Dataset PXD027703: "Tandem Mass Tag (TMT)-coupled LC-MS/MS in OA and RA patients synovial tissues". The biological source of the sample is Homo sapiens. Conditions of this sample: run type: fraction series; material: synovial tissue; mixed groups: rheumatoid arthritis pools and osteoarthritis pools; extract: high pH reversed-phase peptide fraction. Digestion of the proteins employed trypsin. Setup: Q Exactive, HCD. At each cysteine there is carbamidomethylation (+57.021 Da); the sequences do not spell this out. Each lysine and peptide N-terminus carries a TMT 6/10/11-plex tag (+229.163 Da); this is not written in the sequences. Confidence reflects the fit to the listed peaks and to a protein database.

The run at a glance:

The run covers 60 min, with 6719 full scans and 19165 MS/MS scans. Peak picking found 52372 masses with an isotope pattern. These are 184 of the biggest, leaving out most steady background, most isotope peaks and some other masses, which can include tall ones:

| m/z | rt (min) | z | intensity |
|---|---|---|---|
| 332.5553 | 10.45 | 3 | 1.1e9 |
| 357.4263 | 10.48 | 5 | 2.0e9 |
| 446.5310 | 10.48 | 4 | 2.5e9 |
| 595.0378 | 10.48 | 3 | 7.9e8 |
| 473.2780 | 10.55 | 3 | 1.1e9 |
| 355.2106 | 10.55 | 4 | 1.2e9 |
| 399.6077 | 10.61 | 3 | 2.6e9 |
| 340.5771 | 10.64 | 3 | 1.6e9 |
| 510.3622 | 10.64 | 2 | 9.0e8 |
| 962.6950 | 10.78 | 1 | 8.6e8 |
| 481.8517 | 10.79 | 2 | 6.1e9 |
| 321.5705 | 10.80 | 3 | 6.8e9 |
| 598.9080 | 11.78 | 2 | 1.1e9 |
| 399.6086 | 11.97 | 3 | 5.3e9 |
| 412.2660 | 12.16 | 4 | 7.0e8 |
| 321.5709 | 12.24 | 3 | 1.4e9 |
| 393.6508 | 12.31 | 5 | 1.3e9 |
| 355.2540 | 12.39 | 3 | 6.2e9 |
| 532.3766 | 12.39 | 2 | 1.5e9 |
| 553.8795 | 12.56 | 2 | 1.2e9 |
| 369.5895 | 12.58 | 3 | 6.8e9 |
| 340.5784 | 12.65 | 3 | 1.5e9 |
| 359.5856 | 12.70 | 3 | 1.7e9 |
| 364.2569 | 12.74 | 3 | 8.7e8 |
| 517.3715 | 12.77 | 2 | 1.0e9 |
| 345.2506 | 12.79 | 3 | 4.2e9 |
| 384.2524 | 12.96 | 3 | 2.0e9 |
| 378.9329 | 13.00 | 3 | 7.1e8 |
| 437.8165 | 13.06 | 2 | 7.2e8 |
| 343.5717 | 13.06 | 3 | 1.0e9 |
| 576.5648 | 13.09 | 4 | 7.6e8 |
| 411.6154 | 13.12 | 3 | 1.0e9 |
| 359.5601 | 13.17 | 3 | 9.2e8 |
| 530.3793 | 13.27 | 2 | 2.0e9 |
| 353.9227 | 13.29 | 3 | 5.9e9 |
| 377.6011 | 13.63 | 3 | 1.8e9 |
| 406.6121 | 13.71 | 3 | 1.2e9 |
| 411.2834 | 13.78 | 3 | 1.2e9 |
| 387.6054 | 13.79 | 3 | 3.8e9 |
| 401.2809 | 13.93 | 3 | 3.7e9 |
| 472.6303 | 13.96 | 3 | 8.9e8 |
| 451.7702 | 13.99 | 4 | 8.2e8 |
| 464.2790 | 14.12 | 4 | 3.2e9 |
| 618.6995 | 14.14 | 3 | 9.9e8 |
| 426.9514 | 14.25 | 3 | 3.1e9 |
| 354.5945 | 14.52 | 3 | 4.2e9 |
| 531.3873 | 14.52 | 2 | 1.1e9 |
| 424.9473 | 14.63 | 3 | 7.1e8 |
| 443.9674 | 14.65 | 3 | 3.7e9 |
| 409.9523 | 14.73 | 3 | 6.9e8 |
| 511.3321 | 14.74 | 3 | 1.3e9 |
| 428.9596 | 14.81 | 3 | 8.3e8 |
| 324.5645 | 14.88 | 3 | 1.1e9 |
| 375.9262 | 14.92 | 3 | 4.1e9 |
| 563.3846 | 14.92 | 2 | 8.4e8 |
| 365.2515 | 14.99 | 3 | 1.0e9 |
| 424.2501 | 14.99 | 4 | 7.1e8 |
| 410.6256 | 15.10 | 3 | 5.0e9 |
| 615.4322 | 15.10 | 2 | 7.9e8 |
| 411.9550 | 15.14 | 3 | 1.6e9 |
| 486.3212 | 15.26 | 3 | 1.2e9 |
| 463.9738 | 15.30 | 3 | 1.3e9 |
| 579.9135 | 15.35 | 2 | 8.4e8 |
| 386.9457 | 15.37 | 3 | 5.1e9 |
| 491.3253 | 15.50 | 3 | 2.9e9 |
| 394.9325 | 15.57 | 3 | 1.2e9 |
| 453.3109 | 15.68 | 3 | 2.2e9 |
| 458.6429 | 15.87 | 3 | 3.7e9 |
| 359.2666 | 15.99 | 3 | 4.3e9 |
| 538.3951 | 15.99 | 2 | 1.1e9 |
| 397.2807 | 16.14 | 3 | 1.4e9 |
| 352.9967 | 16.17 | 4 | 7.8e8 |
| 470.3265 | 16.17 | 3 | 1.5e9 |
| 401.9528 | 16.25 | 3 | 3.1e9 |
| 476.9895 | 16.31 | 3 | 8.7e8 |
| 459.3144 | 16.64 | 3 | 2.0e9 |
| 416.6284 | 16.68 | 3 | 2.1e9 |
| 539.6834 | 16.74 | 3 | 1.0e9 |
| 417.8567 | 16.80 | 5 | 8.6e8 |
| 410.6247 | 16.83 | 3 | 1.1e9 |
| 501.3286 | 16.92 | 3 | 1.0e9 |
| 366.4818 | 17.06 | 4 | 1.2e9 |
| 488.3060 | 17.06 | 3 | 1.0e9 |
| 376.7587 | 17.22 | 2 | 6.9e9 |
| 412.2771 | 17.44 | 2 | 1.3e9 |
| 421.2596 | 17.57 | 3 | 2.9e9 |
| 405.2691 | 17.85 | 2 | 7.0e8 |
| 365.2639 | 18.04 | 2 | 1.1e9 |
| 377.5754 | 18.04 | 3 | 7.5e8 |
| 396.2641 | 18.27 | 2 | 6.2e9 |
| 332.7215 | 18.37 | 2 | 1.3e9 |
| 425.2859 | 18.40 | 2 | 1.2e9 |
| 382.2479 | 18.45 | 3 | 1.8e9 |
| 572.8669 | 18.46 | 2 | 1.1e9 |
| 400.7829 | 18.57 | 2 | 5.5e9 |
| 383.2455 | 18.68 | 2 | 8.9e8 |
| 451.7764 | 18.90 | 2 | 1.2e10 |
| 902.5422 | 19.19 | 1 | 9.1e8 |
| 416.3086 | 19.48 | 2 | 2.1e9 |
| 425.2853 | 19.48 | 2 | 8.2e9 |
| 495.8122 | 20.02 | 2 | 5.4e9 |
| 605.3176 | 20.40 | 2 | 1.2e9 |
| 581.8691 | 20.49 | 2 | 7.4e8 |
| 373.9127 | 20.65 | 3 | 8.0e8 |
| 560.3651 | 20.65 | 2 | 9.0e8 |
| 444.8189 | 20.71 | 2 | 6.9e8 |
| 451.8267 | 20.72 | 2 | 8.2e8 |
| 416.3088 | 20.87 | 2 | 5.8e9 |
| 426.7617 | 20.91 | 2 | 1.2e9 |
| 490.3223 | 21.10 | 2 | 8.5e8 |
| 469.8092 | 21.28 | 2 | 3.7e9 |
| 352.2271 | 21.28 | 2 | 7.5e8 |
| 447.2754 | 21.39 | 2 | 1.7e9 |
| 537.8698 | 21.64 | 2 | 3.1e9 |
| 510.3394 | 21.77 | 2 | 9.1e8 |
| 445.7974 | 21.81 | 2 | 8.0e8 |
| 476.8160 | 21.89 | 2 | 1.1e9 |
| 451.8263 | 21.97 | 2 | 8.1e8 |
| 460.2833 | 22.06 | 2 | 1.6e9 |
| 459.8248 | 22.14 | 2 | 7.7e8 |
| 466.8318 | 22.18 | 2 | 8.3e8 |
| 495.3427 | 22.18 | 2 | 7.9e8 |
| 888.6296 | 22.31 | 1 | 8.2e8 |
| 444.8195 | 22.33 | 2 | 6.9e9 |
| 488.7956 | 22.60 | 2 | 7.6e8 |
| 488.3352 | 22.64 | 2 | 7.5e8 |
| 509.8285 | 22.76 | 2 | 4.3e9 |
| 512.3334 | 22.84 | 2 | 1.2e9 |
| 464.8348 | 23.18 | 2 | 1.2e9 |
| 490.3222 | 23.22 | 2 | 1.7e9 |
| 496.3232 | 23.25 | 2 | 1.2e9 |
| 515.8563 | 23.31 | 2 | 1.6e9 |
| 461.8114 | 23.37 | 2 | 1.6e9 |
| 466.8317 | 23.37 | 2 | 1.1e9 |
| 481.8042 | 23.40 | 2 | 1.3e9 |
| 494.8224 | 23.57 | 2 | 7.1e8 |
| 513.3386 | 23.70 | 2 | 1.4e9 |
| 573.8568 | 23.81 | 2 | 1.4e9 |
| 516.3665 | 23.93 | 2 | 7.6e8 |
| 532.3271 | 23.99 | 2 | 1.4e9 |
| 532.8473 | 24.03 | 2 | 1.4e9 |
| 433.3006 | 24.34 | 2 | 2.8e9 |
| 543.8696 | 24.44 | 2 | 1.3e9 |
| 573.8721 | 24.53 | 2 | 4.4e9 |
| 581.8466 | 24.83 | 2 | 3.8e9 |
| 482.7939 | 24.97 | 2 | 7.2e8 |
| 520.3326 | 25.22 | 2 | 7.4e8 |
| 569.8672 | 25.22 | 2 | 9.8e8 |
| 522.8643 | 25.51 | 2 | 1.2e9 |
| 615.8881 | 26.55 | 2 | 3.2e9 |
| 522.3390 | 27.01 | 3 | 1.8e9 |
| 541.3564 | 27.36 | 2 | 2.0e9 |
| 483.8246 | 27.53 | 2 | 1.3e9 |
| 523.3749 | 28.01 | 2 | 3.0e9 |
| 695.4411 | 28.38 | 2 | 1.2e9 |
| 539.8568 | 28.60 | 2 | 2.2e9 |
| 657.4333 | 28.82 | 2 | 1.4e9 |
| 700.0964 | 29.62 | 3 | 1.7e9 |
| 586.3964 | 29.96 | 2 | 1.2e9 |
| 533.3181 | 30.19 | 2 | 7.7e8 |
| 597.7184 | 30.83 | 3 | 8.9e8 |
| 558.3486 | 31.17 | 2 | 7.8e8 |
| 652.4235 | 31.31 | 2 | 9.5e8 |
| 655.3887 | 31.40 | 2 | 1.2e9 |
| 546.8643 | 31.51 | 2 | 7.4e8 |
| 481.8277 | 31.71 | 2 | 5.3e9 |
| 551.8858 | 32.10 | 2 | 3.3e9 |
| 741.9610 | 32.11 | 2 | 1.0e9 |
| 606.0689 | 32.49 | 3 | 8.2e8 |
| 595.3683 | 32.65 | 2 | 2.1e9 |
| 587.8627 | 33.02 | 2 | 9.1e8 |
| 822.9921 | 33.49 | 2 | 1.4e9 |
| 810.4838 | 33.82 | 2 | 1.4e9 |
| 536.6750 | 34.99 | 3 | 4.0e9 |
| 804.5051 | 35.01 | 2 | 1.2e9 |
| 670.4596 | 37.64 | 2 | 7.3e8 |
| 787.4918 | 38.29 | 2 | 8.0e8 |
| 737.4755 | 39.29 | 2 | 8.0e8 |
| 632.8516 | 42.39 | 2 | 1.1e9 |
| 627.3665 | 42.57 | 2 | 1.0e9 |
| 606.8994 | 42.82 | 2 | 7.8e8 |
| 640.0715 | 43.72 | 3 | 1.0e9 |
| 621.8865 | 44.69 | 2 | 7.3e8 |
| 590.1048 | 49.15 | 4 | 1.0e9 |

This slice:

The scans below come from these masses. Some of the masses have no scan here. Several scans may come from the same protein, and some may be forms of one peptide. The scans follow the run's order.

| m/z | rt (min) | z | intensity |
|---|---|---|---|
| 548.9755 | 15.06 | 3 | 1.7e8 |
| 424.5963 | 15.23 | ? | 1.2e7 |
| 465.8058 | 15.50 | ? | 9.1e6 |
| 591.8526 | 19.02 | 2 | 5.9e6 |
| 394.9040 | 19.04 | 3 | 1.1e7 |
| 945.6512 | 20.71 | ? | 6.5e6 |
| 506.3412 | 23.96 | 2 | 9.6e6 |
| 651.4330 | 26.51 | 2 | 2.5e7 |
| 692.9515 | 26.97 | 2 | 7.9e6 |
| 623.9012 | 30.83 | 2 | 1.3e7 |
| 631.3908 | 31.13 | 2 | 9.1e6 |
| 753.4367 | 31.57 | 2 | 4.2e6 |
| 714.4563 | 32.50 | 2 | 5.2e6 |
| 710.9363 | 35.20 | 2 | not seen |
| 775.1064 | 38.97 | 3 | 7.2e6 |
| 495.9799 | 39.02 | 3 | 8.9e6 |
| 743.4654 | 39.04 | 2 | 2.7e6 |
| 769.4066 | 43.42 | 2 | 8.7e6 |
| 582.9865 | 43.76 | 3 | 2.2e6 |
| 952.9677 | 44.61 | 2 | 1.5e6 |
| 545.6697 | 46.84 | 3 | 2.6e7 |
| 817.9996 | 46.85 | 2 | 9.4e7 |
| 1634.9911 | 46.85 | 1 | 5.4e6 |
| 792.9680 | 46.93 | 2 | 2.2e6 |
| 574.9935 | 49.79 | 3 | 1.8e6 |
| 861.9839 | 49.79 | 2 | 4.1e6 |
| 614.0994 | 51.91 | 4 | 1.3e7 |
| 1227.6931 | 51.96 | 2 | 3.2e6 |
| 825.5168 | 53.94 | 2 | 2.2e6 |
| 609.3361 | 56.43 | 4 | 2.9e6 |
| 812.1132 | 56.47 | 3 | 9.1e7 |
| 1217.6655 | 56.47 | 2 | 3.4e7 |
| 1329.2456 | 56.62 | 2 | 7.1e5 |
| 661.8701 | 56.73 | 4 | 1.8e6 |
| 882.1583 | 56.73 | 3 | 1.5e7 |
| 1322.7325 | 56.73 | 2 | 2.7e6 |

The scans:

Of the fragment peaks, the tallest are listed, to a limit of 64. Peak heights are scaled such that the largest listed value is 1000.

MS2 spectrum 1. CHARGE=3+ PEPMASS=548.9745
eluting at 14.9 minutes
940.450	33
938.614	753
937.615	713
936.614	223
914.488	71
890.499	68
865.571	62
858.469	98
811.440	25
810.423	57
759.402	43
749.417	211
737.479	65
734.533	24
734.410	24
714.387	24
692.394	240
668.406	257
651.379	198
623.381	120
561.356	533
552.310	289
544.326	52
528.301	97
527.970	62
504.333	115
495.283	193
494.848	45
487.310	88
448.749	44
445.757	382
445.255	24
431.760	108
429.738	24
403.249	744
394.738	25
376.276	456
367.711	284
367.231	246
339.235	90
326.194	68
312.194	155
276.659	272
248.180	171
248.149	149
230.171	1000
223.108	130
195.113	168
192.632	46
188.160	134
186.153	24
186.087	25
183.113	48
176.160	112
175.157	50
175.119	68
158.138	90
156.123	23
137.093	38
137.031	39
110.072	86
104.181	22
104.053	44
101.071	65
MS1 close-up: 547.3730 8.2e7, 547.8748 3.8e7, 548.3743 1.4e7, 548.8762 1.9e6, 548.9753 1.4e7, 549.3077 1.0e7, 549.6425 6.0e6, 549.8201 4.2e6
Leading candidate: no reliable match

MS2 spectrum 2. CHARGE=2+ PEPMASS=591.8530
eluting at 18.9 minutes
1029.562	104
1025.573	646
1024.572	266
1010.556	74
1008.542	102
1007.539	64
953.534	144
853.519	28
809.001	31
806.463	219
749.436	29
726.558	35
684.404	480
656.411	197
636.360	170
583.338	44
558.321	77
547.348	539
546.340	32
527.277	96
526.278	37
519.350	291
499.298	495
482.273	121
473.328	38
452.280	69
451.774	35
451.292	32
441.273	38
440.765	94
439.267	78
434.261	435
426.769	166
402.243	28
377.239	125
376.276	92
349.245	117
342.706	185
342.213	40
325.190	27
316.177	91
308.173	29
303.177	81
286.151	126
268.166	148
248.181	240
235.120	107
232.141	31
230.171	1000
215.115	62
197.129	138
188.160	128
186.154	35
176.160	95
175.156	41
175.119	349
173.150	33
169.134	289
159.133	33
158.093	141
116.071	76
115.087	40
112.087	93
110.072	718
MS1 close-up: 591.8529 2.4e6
Leading candidate: FGIHPVAGR
Est. probability: 0.99
Other possibilities: nothing close
Source protein: NAD(P) transhydrogenase, mitochondrial (NNT, Q13423)
What each peak is: {"imm(H)": 110.072, "imm(R-NH3)": 112.087, "y1-NH3": 158.093, "int PV-CO": 169.134, "y1": 175.119, "int PV": 197.129, "y2-NH3": 215.115, "tag ion": 230.171, "y2": 232.141, "int HP": 235.120, "int PVA": 268.166, "y3-NH3": 286.151, "y3": 303.177, "int GIH": 308.173, "int PVAG": 325.190, "b4++": 342.706, "a1": 349.245, "b1": 377.239, "y4": 402.243, "b2": 434.261, "b6++": 440.765, "y5-NH3": 482.273, "y5": 499.298, "a3": 519.350, "b3": 547.348, "parent-NH3++": 583.338, "y6": 636.360, "a4": 656.411, "b4": 684.404, "y7": 749.436, "y8": 806.463}

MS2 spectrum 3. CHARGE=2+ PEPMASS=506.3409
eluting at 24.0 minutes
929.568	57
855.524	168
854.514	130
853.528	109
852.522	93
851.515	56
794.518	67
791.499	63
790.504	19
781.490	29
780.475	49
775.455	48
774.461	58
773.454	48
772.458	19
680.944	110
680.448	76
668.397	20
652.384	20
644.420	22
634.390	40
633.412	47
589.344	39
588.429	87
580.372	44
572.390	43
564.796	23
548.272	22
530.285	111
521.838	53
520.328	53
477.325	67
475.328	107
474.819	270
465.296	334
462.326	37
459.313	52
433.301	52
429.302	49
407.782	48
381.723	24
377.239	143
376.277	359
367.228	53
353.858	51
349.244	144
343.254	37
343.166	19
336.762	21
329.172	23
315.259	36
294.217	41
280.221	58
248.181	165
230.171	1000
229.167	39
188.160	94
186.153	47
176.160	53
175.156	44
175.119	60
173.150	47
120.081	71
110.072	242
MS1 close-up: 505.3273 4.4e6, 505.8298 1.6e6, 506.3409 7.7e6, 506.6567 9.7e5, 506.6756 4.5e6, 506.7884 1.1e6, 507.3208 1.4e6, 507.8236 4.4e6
Leading candidate: no confident match

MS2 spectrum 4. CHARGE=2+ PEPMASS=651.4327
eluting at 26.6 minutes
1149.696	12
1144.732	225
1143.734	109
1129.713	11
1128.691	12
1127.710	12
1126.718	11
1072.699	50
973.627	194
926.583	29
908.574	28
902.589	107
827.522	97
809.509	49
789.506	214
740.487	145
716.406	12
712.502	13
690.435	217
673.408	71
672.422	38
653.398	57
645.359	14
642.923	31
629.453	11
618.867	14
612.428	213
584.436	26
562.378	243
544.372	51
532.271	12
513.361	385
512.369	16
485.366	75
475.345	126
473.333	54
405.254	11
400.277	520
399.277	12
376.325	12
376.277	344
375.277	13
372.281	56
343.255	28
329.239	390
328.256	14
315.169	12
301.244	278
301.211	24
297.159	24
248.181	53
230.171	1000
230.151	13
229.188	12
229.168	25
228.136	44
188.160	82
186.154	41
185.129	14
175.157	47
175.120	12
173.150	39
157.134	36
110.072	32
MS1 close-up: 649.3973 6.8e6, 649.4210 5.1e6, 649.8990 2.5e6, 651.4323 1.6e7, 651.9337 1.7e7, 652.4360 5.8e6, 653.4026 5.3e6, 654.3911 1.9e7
Leading candidate: VAIVQSVK
Est. probability: 0.99
Other possibilities: nothing close
Source protein: Annexin A6 (ANXA6, P08133)
What each peak is: {"int AI-CO": 157.134, "int AI": 185.129, "int VQ": 228.136, "tag ion": 230.171, "int VQS-H2O": 297.159, "a1": 301.244, "int VQS": 315.169, "b1": 329.239, "a2": 372.281, "y1": 376.277, "b2": 400.277, "y2": 475.345, "a3": 485.366, "b3": 513.361, "y3-H2O": 544.372, "y3": 562.378, "a4": 584.436, "b4": 612.428, "parent-NH3++": 642.923, "y4-H2O": 672.422, "y4-NH3": 673.408, "y4": 690.435, "b5": 740.487, "y5": 789.506, "b6-H2O": 809.509, "b6": 827.522, "y6": 902.589, "b7-H2O": 908.574, "b7": 926.583, "y7": 973.627}

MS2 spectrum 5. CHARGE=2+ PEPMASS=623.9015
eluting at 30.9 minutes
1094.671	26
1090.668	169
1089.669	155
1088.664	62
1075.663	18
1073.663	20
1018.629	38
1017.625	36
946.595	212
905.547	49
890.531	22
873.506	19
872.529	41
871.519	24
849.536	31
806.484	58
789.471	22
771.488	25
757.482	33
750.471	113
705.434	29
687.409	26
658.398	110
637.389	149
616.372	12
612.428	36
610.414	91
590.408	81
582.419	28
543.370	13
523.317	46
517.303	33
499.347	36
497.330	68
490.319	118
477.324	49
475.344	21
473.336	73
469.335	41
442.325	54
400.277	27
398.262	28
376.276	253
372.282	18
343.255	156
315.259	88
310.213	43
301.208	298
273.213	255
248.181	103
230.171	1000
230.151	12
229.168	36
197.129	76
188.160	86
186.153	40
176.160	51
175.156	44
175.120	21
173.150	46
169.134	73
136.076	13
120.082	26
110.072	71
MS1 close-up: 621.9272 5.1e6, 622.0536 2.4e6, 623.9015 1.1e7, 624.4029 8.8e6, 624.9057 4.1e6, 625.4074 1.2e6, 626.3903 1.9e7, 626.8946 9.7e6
Leading candidate: APVLFNK
Est. probability: 0.99
Other possibilities: nothing close
Source protein: NAD(P) transhydrogenase, mitochondrial (NNT, Q13423)
What each peak is: {"imm(F)": 120.082, "tag ion": 230.171, "a1": 273.213, "b1": 301.208, "int PVL": 310.213, "y1": 376.276, "b2": 398.262, "a3": 469.335, "y2": 490.319, "b3": 497.330, "a4": 582.419, "b4": 610.414, "y3": 637.389, "y4": 750.471, "b5": 757.482, "y5": 849.536, "b6": 871.519, "y6": 946.595}

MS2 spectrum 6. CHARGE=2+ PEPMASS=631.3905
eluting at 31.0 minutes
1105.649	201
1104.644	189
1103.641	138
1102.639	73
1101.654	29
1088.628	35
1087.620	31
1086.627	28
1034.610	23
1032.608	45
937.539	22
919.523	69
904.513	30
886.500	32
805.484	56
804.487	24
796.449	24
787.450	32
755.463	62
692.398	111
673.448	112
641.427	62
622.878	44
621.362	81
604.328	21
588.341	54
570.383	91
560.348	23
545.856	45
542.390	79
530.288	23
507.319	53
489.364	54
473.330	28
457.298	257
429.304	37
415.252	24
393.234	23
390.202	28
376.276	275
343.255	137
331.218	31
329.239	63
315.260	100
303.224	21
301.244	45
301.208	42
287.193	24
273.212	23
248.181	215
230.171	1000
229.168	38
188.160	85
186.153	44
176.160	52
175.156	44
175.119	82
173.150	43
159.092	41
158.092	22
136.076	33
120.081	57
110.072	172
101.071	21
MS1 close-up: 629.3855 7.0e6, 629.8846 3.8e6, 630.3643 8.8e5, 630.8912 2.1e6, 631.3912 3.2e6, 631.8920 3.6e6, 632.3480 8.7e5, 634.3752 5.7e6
Leading candidate: LNIANMK
Est. probability: 0.99
Other possibilities: nothing close
Source protein: Adaptin ear-binding coat-associated protein 2 (NECAP2, Q9NVZ3)
What each peak is: {"tag ion": 230.171, "a1": 315.260, "b1": 343.255, "y1": 376.276, "a2": 429.304, "b2": 457.298, "y2": 507.319, "a3": 542.390, "b3": 570.383, "y3-NH3": 604.328, "y3": 621.362, "parent-NH3++": 622.878, "b4": 641.427, "y4": 692.398, "b5": 755.463, "y5": 805.484, "b6": 886.500, "y6": 919.523}

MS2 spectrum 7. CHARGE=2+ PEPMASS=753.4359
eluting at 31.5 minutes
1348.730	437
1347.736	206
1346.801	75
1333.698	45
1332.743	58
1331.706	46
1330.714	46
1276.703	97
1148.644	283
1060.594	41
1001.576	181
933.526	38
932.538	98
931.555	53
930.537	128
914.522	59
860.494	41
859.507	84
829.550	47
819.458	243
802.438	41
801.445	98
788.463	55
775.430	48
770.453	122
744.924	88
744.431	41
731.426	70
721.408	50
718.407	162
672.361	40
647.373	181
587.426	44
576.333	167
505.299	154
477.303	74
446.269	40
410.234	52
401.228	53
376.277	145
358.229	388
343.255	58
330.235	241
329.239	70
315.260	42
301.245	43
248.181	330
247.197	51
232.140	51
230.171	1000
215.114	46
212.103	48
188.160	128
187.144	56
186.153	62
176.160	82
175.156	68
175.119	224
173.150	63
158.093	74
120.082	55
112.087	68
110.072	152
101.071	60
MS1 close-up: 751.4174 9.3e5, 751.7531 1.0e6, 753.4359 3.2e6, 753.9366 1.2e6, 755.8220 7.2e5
Leading candidate: QFAAATIQTIGR
Est. probability: 0.99
Other possibilities: nothing close
Source protein: AP-3 complex subunit beta-1 (AP3B1, O00203)
What each peak is: {"imm(Q)": 101.071, "imm(R-NH3)": 112.087, "imm(F)": 120.082, "y1-NH3": 158.093, "y1": 175.119, "y2-NH3": 215.114, "tag ion": 230.171, "y2": 232.140, "a1": 330.235, "b1": 358.229, "y4": 446.269, "a2": 477.303, "b2": 505.299, "b3": 576.333, "b4": 647.373, "b5": 718.407, "parent-H2O++": 744.431, "parent-NH3++": 744.924, "y7-H2O": 770.453, "y7": 788.463, "b6-H2O": 801.445, "b6-NH3": 802.438, "b6": 819.458, "y8": 859.507, "b7-H2O": 914.522, "y9": 930.537, "b7": 932.538, "y10": 1001.576, "b8": 1060.594, "y11": 1148.644}

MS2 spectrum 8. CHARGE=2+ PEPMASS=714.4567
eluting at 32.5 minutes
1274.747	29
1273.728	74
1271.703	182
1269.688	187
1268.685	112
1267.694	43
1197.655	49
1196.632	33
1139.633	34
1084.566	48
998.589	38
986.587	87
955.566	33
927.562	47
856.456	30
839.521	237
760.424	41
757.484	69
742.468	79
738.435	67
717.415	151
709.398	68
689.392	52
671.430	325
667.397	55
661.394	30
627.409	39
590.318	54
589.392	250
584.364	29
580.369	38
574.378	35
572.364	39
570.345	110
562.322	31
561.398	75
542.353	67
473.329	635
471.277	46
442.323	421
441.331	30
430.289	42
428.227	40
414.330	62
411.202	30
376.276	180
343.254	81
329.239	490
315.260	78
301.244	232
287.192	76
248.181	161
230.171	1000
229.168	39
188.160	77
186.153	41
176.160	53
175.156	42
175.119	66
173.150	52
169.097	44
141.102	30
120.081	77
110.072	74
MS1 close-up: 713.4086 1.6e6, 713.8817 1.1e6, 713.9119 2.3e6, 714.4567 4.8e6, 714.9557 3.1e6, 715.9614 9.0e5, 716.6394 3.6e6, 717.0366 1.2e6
Leading candidate: VIFPAPTPK
Est. probability: 0.99
Other possibilities: nothing close
Source protein: NAD(P) transhydrogenase, mitochondrial (NNT, Q13423)
What each peak is: {"imm(F)": 120.081, "int PA-CO": 141.102, "int PA": 169.097, "tag ion": 230.171, "a1": 301.244, "b1": 329.239, "y1": 376.276, "a2": 414.330, "b2": 442.323, "y2": 473.329, "a3": 561.398, "y3": 574.378, "b3": 589.392, "y4": 671.430, "y5": 742.468, "b5": 757.484, "y6": 839.521, "y7": 986.587}

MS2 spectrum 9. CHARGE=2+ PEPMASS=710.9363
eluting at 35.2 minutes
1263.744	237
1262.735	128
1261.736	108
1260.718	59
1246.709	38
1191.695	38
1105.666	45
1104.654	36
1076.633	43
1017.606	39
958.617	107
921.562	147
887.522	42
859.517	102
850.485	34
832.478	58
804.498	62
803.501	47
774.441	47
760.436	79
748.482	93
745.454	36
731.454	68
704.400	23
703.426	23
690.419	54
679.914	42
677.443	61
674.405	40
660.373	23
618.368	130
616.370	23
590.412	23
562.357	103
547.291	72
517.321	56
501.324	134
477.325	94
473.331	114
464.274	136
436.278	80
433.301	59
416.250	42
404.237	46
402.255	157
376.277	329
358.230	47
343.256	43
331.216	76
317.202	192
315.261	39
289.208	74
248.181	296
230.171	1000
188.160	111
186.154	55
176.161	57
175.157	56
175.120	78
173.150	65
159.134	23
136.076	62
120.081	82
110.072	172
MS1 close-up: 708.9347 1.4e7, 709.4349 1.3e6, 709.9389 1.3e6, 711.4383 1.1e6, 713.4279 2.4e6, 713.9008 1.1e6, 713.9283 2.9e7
Leading candidate: SSLTLQWK
Est. probability: 0.99
Other possibilities: nothing close
Source protein: Fibronectin type III domain-containing protein 3B (FNDC3B, Q53EP0)
What each peak is: {"tag ion": 230.171, "a1": 289.208, "b1": 317.202, "y1": 376.277, "y4++": 402.255, "b2": 404.237, "b3": 517.321, "y2": 562.357, "b4": 618.368, "y3": 690.419, "b5": 731.454, "y4": 803.501, "b6": 859.517, "y5-NH3": 887.522}

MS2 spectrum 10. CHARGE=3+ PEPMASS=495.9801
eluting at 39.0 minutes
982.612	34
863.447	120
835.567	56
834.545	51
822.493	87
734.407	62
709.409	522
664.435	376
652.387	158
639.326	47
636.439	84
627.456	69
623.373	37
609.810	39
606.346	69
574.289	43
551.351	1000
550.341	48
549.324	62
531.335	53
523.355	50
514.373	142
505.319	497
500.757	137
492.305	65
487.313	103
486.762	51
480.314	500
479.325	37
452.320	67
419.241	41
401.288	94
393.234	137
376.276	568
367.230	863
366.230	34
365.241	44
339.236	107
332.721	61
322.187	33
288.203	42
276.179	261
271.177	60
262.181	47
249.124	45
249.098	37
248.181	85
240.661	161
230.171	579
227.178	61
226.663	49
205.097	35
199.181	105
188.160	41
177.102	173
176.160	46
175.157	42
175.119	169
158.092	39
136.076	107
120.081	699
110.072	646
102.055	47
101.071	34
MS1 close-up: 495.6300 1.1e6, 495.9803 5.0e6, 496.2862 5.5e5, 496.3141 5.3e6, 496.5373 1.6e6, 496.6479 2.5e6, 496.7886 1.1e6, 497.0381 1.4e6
Leading candidate: HIALLGFEK
Est. probability: 0.99
Other possibilities: nothing close
Source protein: Putative neutrophil cytosol factor 1B (NCF1B, A6NI72) (or a close relative)
What each peak is: {"imm(E)": 102.055, "imm(H)": 110.072, "imm(F)": 120.081, "int GF-CO": 177.102, "int LL-CO": 199.181, "int GF": 205.097, "int LL": 227.178, "tag ion": 230.171, "b2++": 240.661, "b3++": 276.179, "b4++": 332.721, "a1": 339.236, "b1": 367.230, "y1": 376.276, "a2": 452.320, "b2": 480.314, "y2-H2O": 487.313, "y2": 505.319, "a3": 523.355, "b3": 551.351, "a4": 636.439, "y3": 652.387, "b4": 664.435, "y4": 709.409, "y5": 822.493, "b6": 834.545}
Probably mixed in: YVGGQEHFAHLLILR, charge 4, m/z 496.29; its peaks: y1 175.119, y2 288.203, y3 401.288, b2 492.305, y4 514.373, b3 549.324, b4 606.346, y5 627.456, b5 734.407, b6 863.447

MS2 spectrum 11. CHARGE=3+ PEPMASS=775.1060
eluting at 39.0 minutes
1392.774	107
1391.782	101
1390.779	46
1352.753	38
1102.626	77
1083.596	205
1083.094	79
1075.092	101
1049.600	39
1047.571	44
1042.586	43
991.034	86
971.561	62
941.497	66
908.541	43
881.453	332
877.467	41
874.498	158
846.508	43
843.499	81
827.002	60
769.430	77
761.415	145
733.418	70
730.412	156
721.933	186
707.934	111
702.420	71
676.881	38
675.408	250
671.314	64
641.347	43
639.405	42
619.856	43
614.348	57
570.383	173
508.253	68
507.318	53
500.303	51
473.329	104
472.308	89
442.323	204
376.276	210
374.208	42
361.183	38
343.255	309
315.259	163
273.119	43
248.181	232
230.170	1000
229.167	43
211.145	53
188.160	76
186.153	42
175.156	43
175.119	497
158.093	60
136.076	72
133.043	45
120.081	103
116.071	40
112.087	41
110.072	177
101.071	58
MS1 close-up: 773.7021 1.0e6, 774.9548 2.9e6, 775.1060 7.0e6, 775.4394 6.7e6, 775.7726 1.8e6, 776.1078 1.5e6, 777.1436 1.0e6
Leading candidate: LVQCIQNKPLYFADR
Est. probability: 0.99
Other possibilities: nothing close
Source protein: Annexin A2 (ANXA2, P07355)
What each peak is: {"imm(Q)": 101.071, "imm(R-NH3)": 112.087, "imm(F)": 120.081, "imm(C(cam))": 133.043, "imm(Y)": 136.076, "y1-NH3": 158.093, "y1": 175.119, "int PL": 211.145, "tag ion": 230.170, "y2-NH3": 273.119, "a1": 315.259, "b1": 343.255, "y3": 361.183, "int PLY": 374.208, "b2": 442.323, "int NK": 472.308, "y4": 508.253, "b3": 570.383, "y8++": 619.856, "y5": 671.314, "y9++": 676.881, "a4": 702.420, "b8++": 721.933, "b4": 730.412, "parent-NH3+++": 769.430, "b10++": 827.002, "b5": 843.499, "y12++": 877.467, "y7": 881.453, "y13++": 941.497, "b6": 971.561, "y14++": 991.034, "b14++": 1075.092, "y9": 1352.753}

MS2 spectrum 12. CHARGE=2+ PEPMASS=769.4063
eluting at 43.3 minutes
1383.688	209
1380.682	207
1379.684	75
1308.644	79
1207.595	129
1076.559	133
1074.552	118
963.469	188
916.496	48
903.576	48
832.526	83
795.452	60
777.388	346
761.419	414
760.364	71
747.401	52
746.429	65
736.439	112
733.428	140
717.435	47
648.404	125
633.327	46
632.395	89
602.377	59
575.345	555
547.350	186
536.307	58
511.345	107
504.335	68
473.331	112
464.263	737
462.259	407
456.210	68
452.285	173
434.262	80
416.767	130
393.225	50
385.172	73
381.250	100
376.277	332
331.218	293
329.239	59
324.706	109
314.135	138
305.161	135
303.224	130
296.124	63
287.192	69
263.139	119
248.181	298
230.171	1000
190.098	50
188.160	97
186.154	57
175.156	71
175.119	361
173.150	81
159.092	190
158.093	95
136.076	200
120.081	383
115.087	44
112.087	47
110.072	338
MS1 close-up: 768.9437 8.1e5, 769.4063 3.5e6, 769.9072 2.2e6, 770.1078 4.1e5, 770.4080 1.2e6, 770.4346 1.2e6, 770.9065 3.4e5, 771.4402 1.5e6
Leading candidate: TMLWPTDAAFR
Est. probability: 0.99
Other possibilities: nothing close
Source protein: Stabilin-1 (STAB1, Q9NY15)
What each peak is: {"imm(R-NH3)": 112.087, "imm(F)": 120.081, "y1-NH3": 158.093, "imm(W)": 159.092, "y1": 175.119, "tag ion": 230.171, "int PTD-H2O": 296.124, "a1": 303.224, "y2-NH3": 305.161, "int PTD": 314.135, "b1": 331.218, "int PTDA": 385.172, "y3": 393.225, "a2": 434.262, "int PTDAA": 456.210, "b2": 462.259, "y4": 464.263, "a3": 547.350, "b3": 575.345, "a4": 733.428, "y7-NH3": 760.364, "b4": 761.419, "y7": 777.388, "y8": 963.469, "b7": 1074.552, "y9": 1076.559, "y10": 1207.595}

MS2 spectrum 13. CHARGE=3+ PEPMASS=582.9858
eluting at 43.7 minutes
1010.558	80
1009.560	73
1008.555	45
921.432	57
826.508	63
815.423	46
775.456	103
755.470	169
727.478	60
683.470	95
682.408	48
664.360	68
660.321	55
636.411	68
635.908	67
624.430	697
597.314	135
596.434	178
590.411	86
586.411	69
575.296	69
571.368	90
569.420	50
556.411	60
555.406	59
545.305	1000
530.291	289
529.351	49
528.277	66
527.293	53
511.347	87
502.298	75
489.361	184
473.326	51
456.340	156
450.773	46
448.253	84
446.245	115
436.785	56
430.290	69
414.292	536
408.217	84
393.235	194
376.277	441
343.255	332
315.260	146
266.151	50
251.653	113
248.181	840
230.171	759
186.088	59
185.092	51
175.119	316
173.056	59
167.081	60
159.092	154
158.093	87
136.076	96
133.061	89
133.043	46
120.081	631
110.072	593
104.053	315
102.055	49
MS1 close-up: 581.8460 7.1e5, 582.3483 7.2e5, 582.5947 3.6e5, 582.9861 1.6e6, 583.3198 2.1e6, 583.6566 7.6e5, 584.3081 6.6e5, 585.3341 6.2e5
Leading candidate: IAPLMANFDPSVSR
Est. probability: 0.99
Other possibilities: nothing close
Source protein: Plexin domain-containing protein 2 (PLXDC2, Q6UX71)
What each peak is: {"imm(M)": 104.053, "imm(F)": 120.081, "y1-NH3": 158.093, "int PS-H2O": 167.081, "y1": 175.119, "int PS": 185.092, "int AN": 186.088, "tag ion": 230.171, "a1": 315.260, "b1": 343.255, "b2": 414.292, "y4": 448.253, "b3": 511.347, "y5-H2O": 527.293, "y5-NH3": 528.277, "y5": 545.305, "a4": 596.434, "b4": 624.430, "a5": 727.478, "b5": 755.470, "b6": 826.508}

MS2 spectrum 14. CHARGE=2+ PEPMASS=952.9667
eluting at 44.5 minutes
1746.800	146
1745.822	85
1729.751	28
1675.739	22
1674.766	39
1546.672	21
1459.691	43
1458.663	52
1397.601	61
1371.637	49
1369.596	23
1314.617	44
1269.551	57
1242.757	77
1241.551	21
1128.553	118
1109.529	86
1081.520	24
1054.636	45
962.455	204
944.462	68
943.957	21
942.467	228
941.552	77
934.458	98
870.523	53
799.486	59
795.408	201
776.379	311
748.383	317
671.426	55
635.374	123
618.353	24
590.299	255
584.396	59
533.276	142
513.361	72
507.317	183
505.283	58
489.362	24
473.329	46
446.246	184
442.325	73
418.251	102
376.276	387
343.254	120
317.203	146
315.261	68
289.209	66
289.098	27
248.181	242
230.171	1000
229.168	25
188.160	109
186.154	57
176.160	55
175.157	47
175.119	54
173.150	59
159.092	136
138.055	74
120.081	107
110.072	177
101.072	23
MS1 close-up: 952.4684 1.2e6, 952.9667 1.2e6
Leading candidate: SESGWWFCQMK via the M+1 peak
Est. probability: 0.99
Other possibilities: nothing close
Source protein: Putative neutrophil cytosol factor 1B (NCF1B, A6NI72) (or a close relative)
What each peak is: {"imm(Q)": 101.072, "imm(F)": 120.081, "imm(W)": 159.092, "tag ion": 230.171, "int CQ": 289.098, "a1": 289.209, "b1": 317.203, "y1": 376.276, "a2": 418.251, "b2": 446.246, "a3": 505.283, "y2": 507.317, "b3": 533.276, "b4": 590.299, "y3-NH3": 618.353, "y3": 635.374, "a5": 748.383, "b5": 776.379, "y4": 795.408, "a6": 934.458, "y5": 942.467, "parent-NH3++": 943.957, "parent-NH3++ isotope": 944.462, "b6": 962.455, "b7": 1109.529, "y6": 1128.553, "b8": 1269.551, "y7": 1314.617, "y8": 1371.637, "b9": 1397.601}

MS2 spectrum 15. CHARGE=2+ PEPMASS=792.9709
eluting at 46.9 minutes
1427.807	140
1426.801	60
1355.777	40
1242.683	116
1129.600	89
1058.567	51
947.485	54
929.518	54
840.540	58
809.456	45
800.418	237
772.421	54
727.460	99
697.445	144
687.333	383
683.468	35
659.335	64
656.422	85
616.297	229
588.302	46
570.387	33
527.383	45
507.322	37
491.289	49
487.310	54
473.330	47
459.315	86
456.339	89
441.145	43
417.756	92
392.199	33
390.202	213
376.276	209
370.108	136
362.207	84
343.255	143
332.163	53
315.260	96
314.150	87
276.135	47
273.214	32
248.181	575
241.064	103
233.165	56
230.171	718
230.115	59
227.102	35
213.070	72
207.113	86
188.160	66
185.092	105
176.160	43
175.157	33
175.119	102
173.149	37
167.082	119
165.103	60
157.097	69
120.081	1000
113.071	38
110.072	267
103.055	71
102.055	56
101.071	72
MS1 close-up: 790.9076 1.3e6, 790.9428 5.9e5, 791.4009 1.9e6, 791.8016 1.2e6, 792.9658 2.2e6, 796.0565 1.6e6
Leading candidate: LLAEALNQVTQR
Est. probability: 0.90
Other possibilities: nothing close
Source protein: Protein kinase C delta type (PRKCD, Q05655)
What each peak is: {"imm(Q)": 101.071, "imm(E)": 102.055, "y1": 175.119, "tag ion": 230.171, "a1": 315.260, "b1": 343.255, "b2": 456.339, "b4": 656.422, "b5": 727.460, "b6": 840.540, "y8": 929.518, "y9": 1058.567, "y10": 1129.600, "y11": 1242.683}

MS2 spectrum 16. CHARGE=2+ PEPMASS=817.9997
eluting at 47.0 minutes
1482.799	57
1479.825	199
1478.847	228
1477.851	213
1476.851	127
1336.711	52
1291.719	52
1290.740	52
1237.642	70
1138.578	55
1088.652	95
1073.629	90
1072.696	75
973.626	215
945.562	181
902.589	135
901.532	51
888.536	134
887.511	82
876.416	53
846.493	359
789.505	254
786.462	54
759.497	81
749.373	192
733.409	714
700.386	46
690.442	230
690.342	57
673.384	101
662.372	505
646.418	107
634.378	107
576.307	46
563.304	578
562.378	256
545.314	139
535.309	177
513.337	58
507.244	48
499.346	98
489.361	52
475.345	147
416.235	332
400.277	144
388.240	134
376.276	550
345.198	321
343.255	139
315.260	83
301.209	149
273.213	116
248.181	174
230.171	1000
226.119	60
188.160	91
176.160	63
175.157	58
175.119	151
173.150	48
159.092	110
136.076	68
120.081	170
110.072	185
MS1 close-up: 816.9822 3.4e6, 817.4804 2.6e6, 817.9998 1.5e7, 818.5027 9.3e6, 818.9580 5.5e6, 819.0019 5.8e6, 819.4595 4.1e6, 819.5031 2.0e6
Relative to scan 4, this peptide measures about 333.13 Da heavier. Shared peaks include that scan's y1, y2, y3, y4, y5, y6 and y7. Moved by the same mass: that scan's b1 to 662.372 (b4 here), b2 to 733.409 (b5 here), b3 to 846.493 (b6 here), b4 to 945.562 (b7 here), b5 to 1073.629 (b8 here).
Leading candidate: DAFVAIVQSVK
Est. probability: 0.99
Other possibilities: nothing close
Source protein: Annexin A6 (ANXA6, P08133)
What each peak is: {"imm(F)": 120.081, "tag ion": 230.171, "b1": 345.198, "y1": 376.276, "a2": 388.240, "b2": 416.235, "y2": 475.345, "a3": 535.309, "y3": 562.378, "b3": 563.304, "a4": 634.378, "b4": 662.372, "y4": 690.442, "b5": 733.409, "y5": 789.505, "b6": 846.493, "y6": 902.589, "b7": 945.562, "y7": 973.626, "y8": 1072.696, "b8": 1073.629}
Probably mixed in: AVVFLEPQWYR, charge 2, m/z 818.96; its peaks: y1 175.119, b2 400.277, b3 499.346, b4 646.418, y5 749.373, b5 759.497, b6 888.536, y8 1138.578, y9 1237.642, y10 1336.711

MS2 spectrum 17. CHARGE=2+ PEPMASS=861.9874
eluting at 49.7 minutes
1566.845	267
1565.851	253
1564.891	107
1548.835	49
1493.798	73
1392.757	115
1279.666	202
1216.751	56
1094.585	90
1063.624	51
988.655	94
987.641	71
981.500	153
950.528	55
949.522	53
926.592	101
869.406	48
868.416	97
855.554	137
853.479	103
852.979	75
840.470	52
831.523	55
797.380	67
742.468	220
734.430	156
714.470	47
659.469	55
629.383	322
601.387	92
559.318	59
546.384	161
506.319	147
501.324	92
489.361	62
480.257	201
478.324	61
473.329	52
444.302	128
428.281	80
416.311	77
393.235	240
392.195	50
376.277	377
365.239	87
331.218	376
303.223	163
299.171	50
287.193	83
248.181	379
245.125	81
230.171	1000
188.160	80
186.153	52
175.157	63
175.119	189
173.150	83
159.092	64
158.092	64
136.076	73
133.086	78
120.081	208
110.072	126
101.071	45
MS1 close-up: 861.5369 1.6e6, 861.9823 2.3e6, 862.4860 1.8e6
Leading candidate: TIGQILASTEAFSR
Est. probability: 0.99
Other possibilities: nothing close
Source protein: Stabilin-1 (STAB1, Q9NY15)
What each peak is: {"imm(Q)": 101.071, "imm(F)": 120.081, "y1-NH3": 158.092, "y1": 175.119, "tag ion": 230.171, "y2-NH3": 245.125, "int IGQ": 299.171, "a1": 303.223, "b1": 331.218, "y3-NH3": 392.195, "a2": 416.311, "b2": 444.302, "a3": 473.329, "y4": 480.257, "b3": 501.324, "a4": 601.387, "b4": 629.383, "a5": 714.470, "b5": 742.468, "y7": 797.380, "parent-H2O++": 852.979, "parent-NH3++": 853.479, "b6": 855.554, "y8": 868.416, "b7": 926.592, "y9": 981.500, "y10": 1094.585, "y12": 1279.666, "y13": 1392.757}

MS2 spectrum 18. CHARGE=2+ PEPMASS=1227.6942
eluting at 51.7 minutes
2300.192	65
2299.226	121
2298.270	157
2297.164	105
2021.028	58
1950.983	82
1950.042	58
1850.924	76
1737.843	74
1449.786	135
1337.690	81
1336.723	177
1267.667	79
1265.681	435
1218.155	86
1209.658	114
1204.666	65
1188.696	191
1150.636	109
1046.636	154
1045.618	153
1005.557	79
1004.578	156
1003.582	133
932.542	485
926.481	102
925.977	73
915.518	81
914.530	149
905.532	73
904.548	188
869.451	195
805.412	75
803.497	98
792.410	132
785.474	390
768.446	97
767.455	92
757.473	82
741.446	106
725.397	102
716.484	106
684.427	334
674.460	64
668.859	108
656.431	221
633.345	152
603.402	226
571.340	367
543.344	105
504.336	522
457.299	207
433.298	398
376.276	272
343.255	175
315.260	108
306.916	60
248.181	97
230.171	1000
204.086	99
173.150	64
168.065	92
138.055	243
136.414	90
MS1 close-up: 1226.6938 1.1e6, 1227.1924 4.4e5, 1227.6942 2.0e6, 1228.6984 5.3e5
Leading candidate: SKEEAFDAICQLVAGK via the M+1 peak
Est. probability: 0.99
Other possibilities: nothing close
Source protein: Tubulin polymerization-promoting protein family member 3 (TPPP3, Q9BW30)
What each peak is: {"tag ion": 230.171, "y1": 376.276, "y2": 433.298, "y3": 504.336, "y4": 603.402, "b8++": 668.859, "b2": 674.460, "y5": 716.484, "b9++": 725.397, "b3": 803.497, "b10++": 805.412, "b11++": 869.451, "a4": 904.548, "b4-H2O": 914.530, "b4-NH3": 915.518, "b12++": 925.977, "b12++ isotope": 926.481, "b4": 932.542, "b5": 1003.582, "y7": 1004.578, "b6": 1150.636, "y9": 1188.696, "b7": 1265.681, "b8": 1336.723, "b9": 1449.786, "b13": 1950.042}

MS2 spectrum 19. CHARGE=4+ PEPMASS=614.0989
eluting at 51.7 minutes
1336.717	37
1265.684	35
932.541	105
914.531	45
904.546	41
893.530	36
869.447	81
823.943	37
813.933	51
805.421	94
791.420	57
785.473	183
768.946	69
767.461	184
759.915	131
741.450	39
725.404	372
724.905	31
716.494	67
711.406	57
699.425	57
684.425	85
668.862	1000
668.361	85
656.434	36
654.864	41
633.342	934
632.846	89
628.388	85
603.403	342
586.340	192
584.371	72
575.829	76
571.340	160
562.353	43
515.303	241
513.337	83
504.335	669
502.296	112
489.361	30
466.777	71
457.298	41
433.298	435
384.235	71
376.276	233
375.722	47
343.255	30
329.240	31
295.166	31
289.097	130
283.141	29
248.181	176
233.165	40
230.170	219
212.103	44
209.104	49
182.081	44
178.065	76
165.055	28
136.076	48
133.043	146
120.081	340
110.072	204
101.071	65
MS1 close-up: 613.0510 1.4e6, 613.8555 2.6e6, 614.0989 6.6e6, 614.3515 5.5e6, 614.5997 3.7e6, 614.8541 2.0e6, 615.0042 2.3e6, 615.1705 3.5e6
Leading candidate: SKEEAFDAICQLVAGK
Est. probability: 0.99
Other possibilities: nothing close
Source protein: Tubulin polymerization-promoting protein family member 3 (TPPP3, Q9BW30)
What each peak is: {"imm(Q)": 101.071, "imm(F)": 120.081, "imm(C(cam))": 133.043, "tag ion": 230.170, "int CQ": 289.097, "y1": 376.276, "y2": 433.298, "b4++": 466.777, "b5++": 502.296, "y3": 504.335, "b6++": 575.829, "y9-NH3++": 586.340, "y4": 603.403, "b7++": 633.342, "b8++": 668.862, "y5": 716.494, "b9++": 725.404, "b10++": 805.421, "b11++": 869.447, "a4": 904.546, "b4-H2O": 914.531, "b4": 932.541, "b7": 1265.684, "b8": 1336.717}

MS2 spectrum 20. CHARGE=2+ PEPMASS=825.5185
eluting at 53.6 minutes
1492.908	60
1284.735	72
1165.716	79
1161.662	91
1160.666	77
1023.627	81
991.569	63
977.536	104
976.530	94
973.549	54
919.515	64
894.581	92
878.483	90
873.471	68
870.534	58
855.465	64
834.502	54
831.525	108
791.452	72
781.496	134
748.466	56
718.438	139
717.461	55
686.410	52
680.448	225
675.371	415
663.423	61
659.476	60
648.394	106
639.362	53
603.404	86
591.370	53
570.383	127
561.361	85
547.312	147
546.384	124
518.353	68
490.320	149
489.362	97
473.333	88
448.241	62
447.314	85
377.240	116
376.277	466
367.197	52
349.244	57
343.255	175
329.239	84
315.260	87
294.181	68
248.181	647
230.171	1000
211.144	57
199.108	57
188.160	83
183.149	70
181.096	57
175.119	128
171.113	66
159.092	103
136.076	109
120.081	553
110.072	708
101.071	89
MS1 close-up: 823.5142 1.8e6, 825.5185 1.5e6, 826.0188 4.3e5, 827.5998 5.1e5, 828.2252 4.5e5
Leading candidate: LFTAESLIGLK
Est. probability: 0.99
Other possibilities: nothing close
Source protein: Coatomer subunit delta (ARCN1, P48444)
What each peak is: {"imm(F)": 120.081, "tag ion": 230.171, "a1": 315.260, "b1": 343.255, "y1": 376.277, "y2": 489.362, "b2": 490.320, "y3": 546.384, "b3": 591.370, "y4": 659.476, "b5": 791.452, "b6": 878.483, "b7-H2O": 973.549, "b7": 991.569, "b9": 1161.662}

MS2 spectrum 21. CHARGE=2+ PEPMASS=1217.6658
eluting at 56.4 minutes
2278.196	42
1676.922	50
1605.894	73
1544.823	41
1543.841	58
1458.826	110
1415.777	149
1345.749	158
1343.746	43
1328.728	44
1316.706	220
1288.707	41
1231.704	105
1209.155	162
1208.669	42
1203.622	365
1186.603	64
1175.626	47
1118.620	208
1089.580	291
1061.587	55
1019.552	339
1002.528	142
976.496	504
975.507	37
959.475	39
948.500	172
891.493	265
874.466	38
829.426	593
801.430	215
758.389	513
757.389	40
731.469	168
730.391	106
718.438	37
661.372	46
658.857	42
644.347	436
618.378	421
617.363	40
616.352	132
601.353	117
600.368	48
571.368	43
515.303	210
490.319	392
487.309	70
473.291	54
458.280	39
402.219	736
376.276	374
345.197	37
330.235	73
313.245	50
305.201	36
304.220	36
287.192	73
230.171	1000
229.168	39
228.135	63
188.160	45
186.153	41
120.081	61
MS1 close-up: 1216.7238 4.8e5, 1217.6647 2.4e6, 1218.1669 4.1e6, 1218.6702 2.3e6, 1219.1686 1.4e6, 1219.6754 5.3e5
Leading candidate: GDLENAFLNLVQCIQNK
Est. probability: 0.99
Other possibilities: nothing close
Source protein: Annexin A2 (ANXA2, P07355)
What each peak is: {"imm(F)": 120.081, "int LN": 228.135, "tag ion": 230.171, "b1": 287.192, "y1": 376.276, "b2": 402.219, "y2-NH3": 473.291, "a3": 487.309, "y2": 490.319, "b3": 515.303, "y3-H2O": 600.368, "y3-NH3": 601.353, "y8++": 616.352, "y3": 618.378, "b4": 644.347, "a5": 730.391, "y4": 731.469, "b5": 758.389, "a6": 801.430, "b6": 829.426, "y5-NH3": 874.466, "y5": 891.493, "a7": 948.500, "b7-NH3": 959.475, "b7": 976.496, "y6-NH3": 1002.528, "y6": 1019.552, "a8": 1061.587, "b8": 1089.580, "y7": 1118.620, "a9": 1175.626, "b9-NH3": 1186.603, "b9": 1203.622, "parent-H2O++": 1208.669, "parent-NH3++": 1209.155, "y8": 1231.704, "a10": 1288.707, "b10": 1316.706, "y9-NH3": 1328.728, "y9": 1345.749, "b11": 1415.777, "y10": 1458.826, "b12": 1543.841, "y11": 1605.894}

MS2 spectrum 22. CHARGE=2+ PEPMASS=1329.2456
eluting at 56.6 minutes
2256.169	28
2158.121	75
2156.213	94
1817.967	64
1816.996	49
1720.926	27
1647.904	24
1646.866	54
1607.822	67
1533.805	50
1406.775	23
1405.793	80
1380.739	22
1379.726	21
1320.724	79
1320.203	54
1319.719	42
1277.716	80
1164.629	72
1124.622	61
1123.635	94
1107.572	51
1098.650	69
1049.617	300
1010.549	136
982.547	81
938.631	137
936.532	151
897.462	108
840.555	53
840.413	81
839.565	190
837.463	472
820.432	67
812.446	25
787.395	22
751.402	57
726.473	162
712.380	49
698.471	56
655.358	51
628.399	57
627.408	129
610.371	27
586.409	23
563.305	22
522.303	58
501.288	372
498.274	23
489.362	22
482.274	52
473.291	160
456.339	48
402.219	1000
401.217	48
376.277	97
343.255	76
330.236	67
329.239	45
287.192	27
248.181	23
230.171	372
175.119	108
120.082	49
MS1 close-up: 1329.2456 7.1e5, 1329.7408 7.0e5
Leading candidate: GDVPGGQGLLQQLDLVPAFSLFR via the M+1 peak
Est. probability: 0.98
Other possibilities: nothing close
Source protein: Stabilin-1 (STAB1, Q9NY15)
What each peak is: {"imm(F)": 120.082, "y1": 175.119, "tag ion": 230.171, "b1": 287.192, "b2": 402.219, "a3": 473.291, "b3": 501.288, "y4": 522.303, "b5": 655.358, "b6": 712.380, "y7-NH3": 820.432, "y7": 837.463, "b8": 897.462, "y8": 936.532, "a9": 982.547, "b9": 1010.549, "y9": 1049.617, "b10": 1123.635, "y10": 1164.629, "y11": 1277.716, "parent-H2O++": 1319.719, "parent-NH3++": 1320.203, "b12": 1379.726, "b12 isotope": 1380.739, "y12": 1405.793, "b15": 1720.926, "y20": 2156.213}

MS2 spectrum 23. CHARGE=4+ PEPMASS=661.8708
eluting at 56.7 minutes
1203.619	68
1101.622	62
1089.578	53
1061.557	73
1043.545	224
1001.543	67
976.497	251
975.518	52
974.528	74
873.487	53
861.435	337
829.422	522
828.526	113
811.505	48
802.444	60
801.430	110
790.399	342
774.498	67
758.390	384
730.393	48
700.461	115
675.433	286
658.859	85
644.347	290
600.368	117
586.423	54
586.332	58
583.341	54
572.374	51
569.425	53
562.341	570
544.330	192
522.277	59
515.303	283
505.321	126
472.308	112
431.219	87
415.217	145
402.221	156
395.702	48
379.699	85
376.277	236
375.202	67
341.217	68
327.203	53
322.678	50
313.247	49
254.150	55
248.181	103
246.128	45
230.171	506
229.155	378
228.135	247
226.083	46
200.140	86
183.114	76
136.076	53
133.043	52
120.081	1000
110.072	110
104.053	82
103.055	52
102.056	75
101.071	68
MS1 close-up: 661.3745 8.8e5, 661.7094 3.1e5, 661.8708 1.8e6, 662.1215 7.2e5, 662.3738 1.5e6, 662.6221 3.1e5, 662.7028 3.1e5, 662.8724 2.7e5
Against scan 21, the neutral mass is about 210.14 Da heavier. Shared peaks include that scan's b2, b3, b4, b5, b6, b7, b8 and b9. Shifted by that mass: that scan's y1 to 586.423 (y3 here), y2 to 700.461 (y4 here), y3 to 828.526 (y5 here), y5 to 1101.622 (y7 here).
Leading candidate: GDLENAFLNLVQCIQNKPL
Est. probability: 0.99
Other possibilities: nothing close
Source protein: Annexin A2 (ANXA2, P07355)
What each peak is: {"imm(Q)": 101.071, "imm(E)": 102.056, "imm(F)": 120.081, "imm(C(cam))": 133.043, "y2": 229.155, "tag ion": 230.171, "int NLV": 327.203, "int LNL": 341.217, "int FLN": 375.202, "b2": 402.221, "b3": 515.303, "y3": 586.423, "int QNK": 600.368, "b4": 644.347, "y4": 700.461, "a5": 730.393, "b5": 758.390, "a6": 801.430, "y5": 828.526, "b6": 829.422, "b7": 976.497, "b8": 1089.578, "y7": 1101.622, "b9": 1203.619}

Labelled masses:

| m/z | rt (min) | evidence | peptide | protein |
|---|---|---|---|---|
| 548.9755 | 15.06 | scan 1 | unknown | - |
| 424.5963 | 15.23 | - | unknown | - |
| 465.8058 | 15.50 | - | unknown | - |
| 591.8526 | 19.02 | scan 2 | FGIHPVAGR | NNT |
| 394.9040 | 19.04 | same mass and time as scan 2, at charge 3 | FGIHPVAGR | NNT |
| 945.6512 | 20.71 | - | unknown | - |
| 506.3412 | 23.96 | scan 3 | unknown | - |
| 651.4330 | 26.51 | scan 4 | VAIVQSVK | ANXA6 |
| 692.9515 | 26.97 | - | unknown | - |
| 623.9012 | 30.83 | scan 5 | APVLFNK | NNT |
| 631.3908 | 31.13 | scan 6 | LNIANMK | NECAP2 |
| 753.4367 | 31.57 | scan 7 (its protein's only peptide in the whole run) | QFAAATIQTIGR | AP3B1 (rests on one peptide) |
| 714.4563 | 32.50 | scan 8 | VIFPAPTPK | NNT |
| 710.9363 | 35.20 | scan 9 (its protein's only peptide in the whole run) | SSLTLQWK | FNDC3B (rests on one peptide) |
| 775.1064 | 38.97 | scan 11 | LVQCIQNKPLYFADR | ANXA2 |
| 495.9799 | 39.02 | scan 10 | HIALLGFEK | NCF1B (or a close relative) |
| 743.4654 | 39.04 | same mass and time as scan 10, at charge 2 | HIALLGFEK | NCF1B (or a close relative) |
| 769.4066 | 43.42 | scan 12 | TMLWPTDAAFR | STAB1 |
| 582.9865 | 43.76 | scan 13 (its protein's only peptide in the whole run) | IAPLMANFDPSVSR | PLXDC2 (rests on one peptide) |
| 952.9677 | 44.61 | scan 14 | SESGWWFCQMK via the M+1 peak | NCF1B (or a close relative) |
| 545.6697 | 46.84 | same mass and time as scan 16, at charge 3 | DAFVAIVQSVK | ANXA6 |
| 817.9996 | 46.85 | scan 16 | DAFVAIVQSVK | ANXA6 |
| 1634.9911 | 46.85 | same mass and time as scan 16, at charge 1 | DAFVAIVQSVK | ANXA6 |
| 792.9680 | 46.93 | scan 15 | LLAEALNQVTQR | PRKCD |
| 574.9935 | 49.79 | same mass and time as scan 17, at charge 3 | TIGQILASTEAFSR | STAB1 |
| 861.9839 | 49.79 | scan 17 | TIGQILASTEAFSR | STAB1 |
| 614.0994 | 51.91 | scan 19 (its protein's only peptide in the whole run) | SKEEAFDAICQLVAGK | TPPP3 (rests on one peptide) |
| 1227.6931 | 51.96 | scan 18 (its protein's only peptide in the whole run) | SKEEAFDAICQLVAGK via the M+1 peak | TPPP3 (rests on one peptide) |
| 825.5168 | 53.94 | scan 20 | LFTAESLIGLK | ARCN1 |
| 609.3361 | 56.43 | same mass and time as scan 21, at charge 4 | GDLENAFLNLVQCIQNK | ANXA2 |
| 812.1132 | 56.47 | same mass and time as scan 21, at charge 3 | GDLENAFLNLVQCIQNK | ANXA2 |
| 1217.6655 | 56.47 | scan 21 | GDLENAFLNLVQCIQNK | ANXA2 |
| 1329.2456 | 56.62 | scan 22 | GDVPGGQGLLQQLDLVPAFSLFR via the M+1 peak | STAB1 |
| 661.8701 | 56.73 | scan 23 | GDLENAFLNLVQCIQNKPL | ANXA2 |
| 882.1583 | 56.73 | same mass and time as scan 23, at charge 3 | GDLENAFLNLVQCIQNKPL | ANXA2 |
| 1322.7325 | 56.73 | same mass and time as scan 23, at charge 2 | GDLENAFLNLVQCIQNKPL | ANXA2 |

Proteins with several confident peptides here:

- Scans 2, 5 and 8: 3 peptides of NAD(P) transhydrogenase, mitochondrial (NNT, Q13423). These scans cover residues 325-331, 434-442 and 960-968 of its 1086 residues.
- Scans 4 and 16: 2 peptides of Annexin A6 (ANXA6, P08133). These scans cover residues 588-598 of its 673 residues.
- Scans 10 and 14: 2 peptides of Putative neutrophil cytosol factor 1B (NCF1B, A6NI72). These scans cover residues 8-16 and 190-200 of its 391 residues. Each could also come from a close relative.
- Scans 11, 21 and 23: 3 peptides of Annexin A2 (ANXA2, P07355). These scans cover residues 250-273 of its 339 residues.
- Scans 12, 17 and 22: 3 peptides of Stabilin-1 (STAB1, Q9NY15). These scans cover residues 508-521, 1123-1145 and 1762-1772 of its 2570 residues.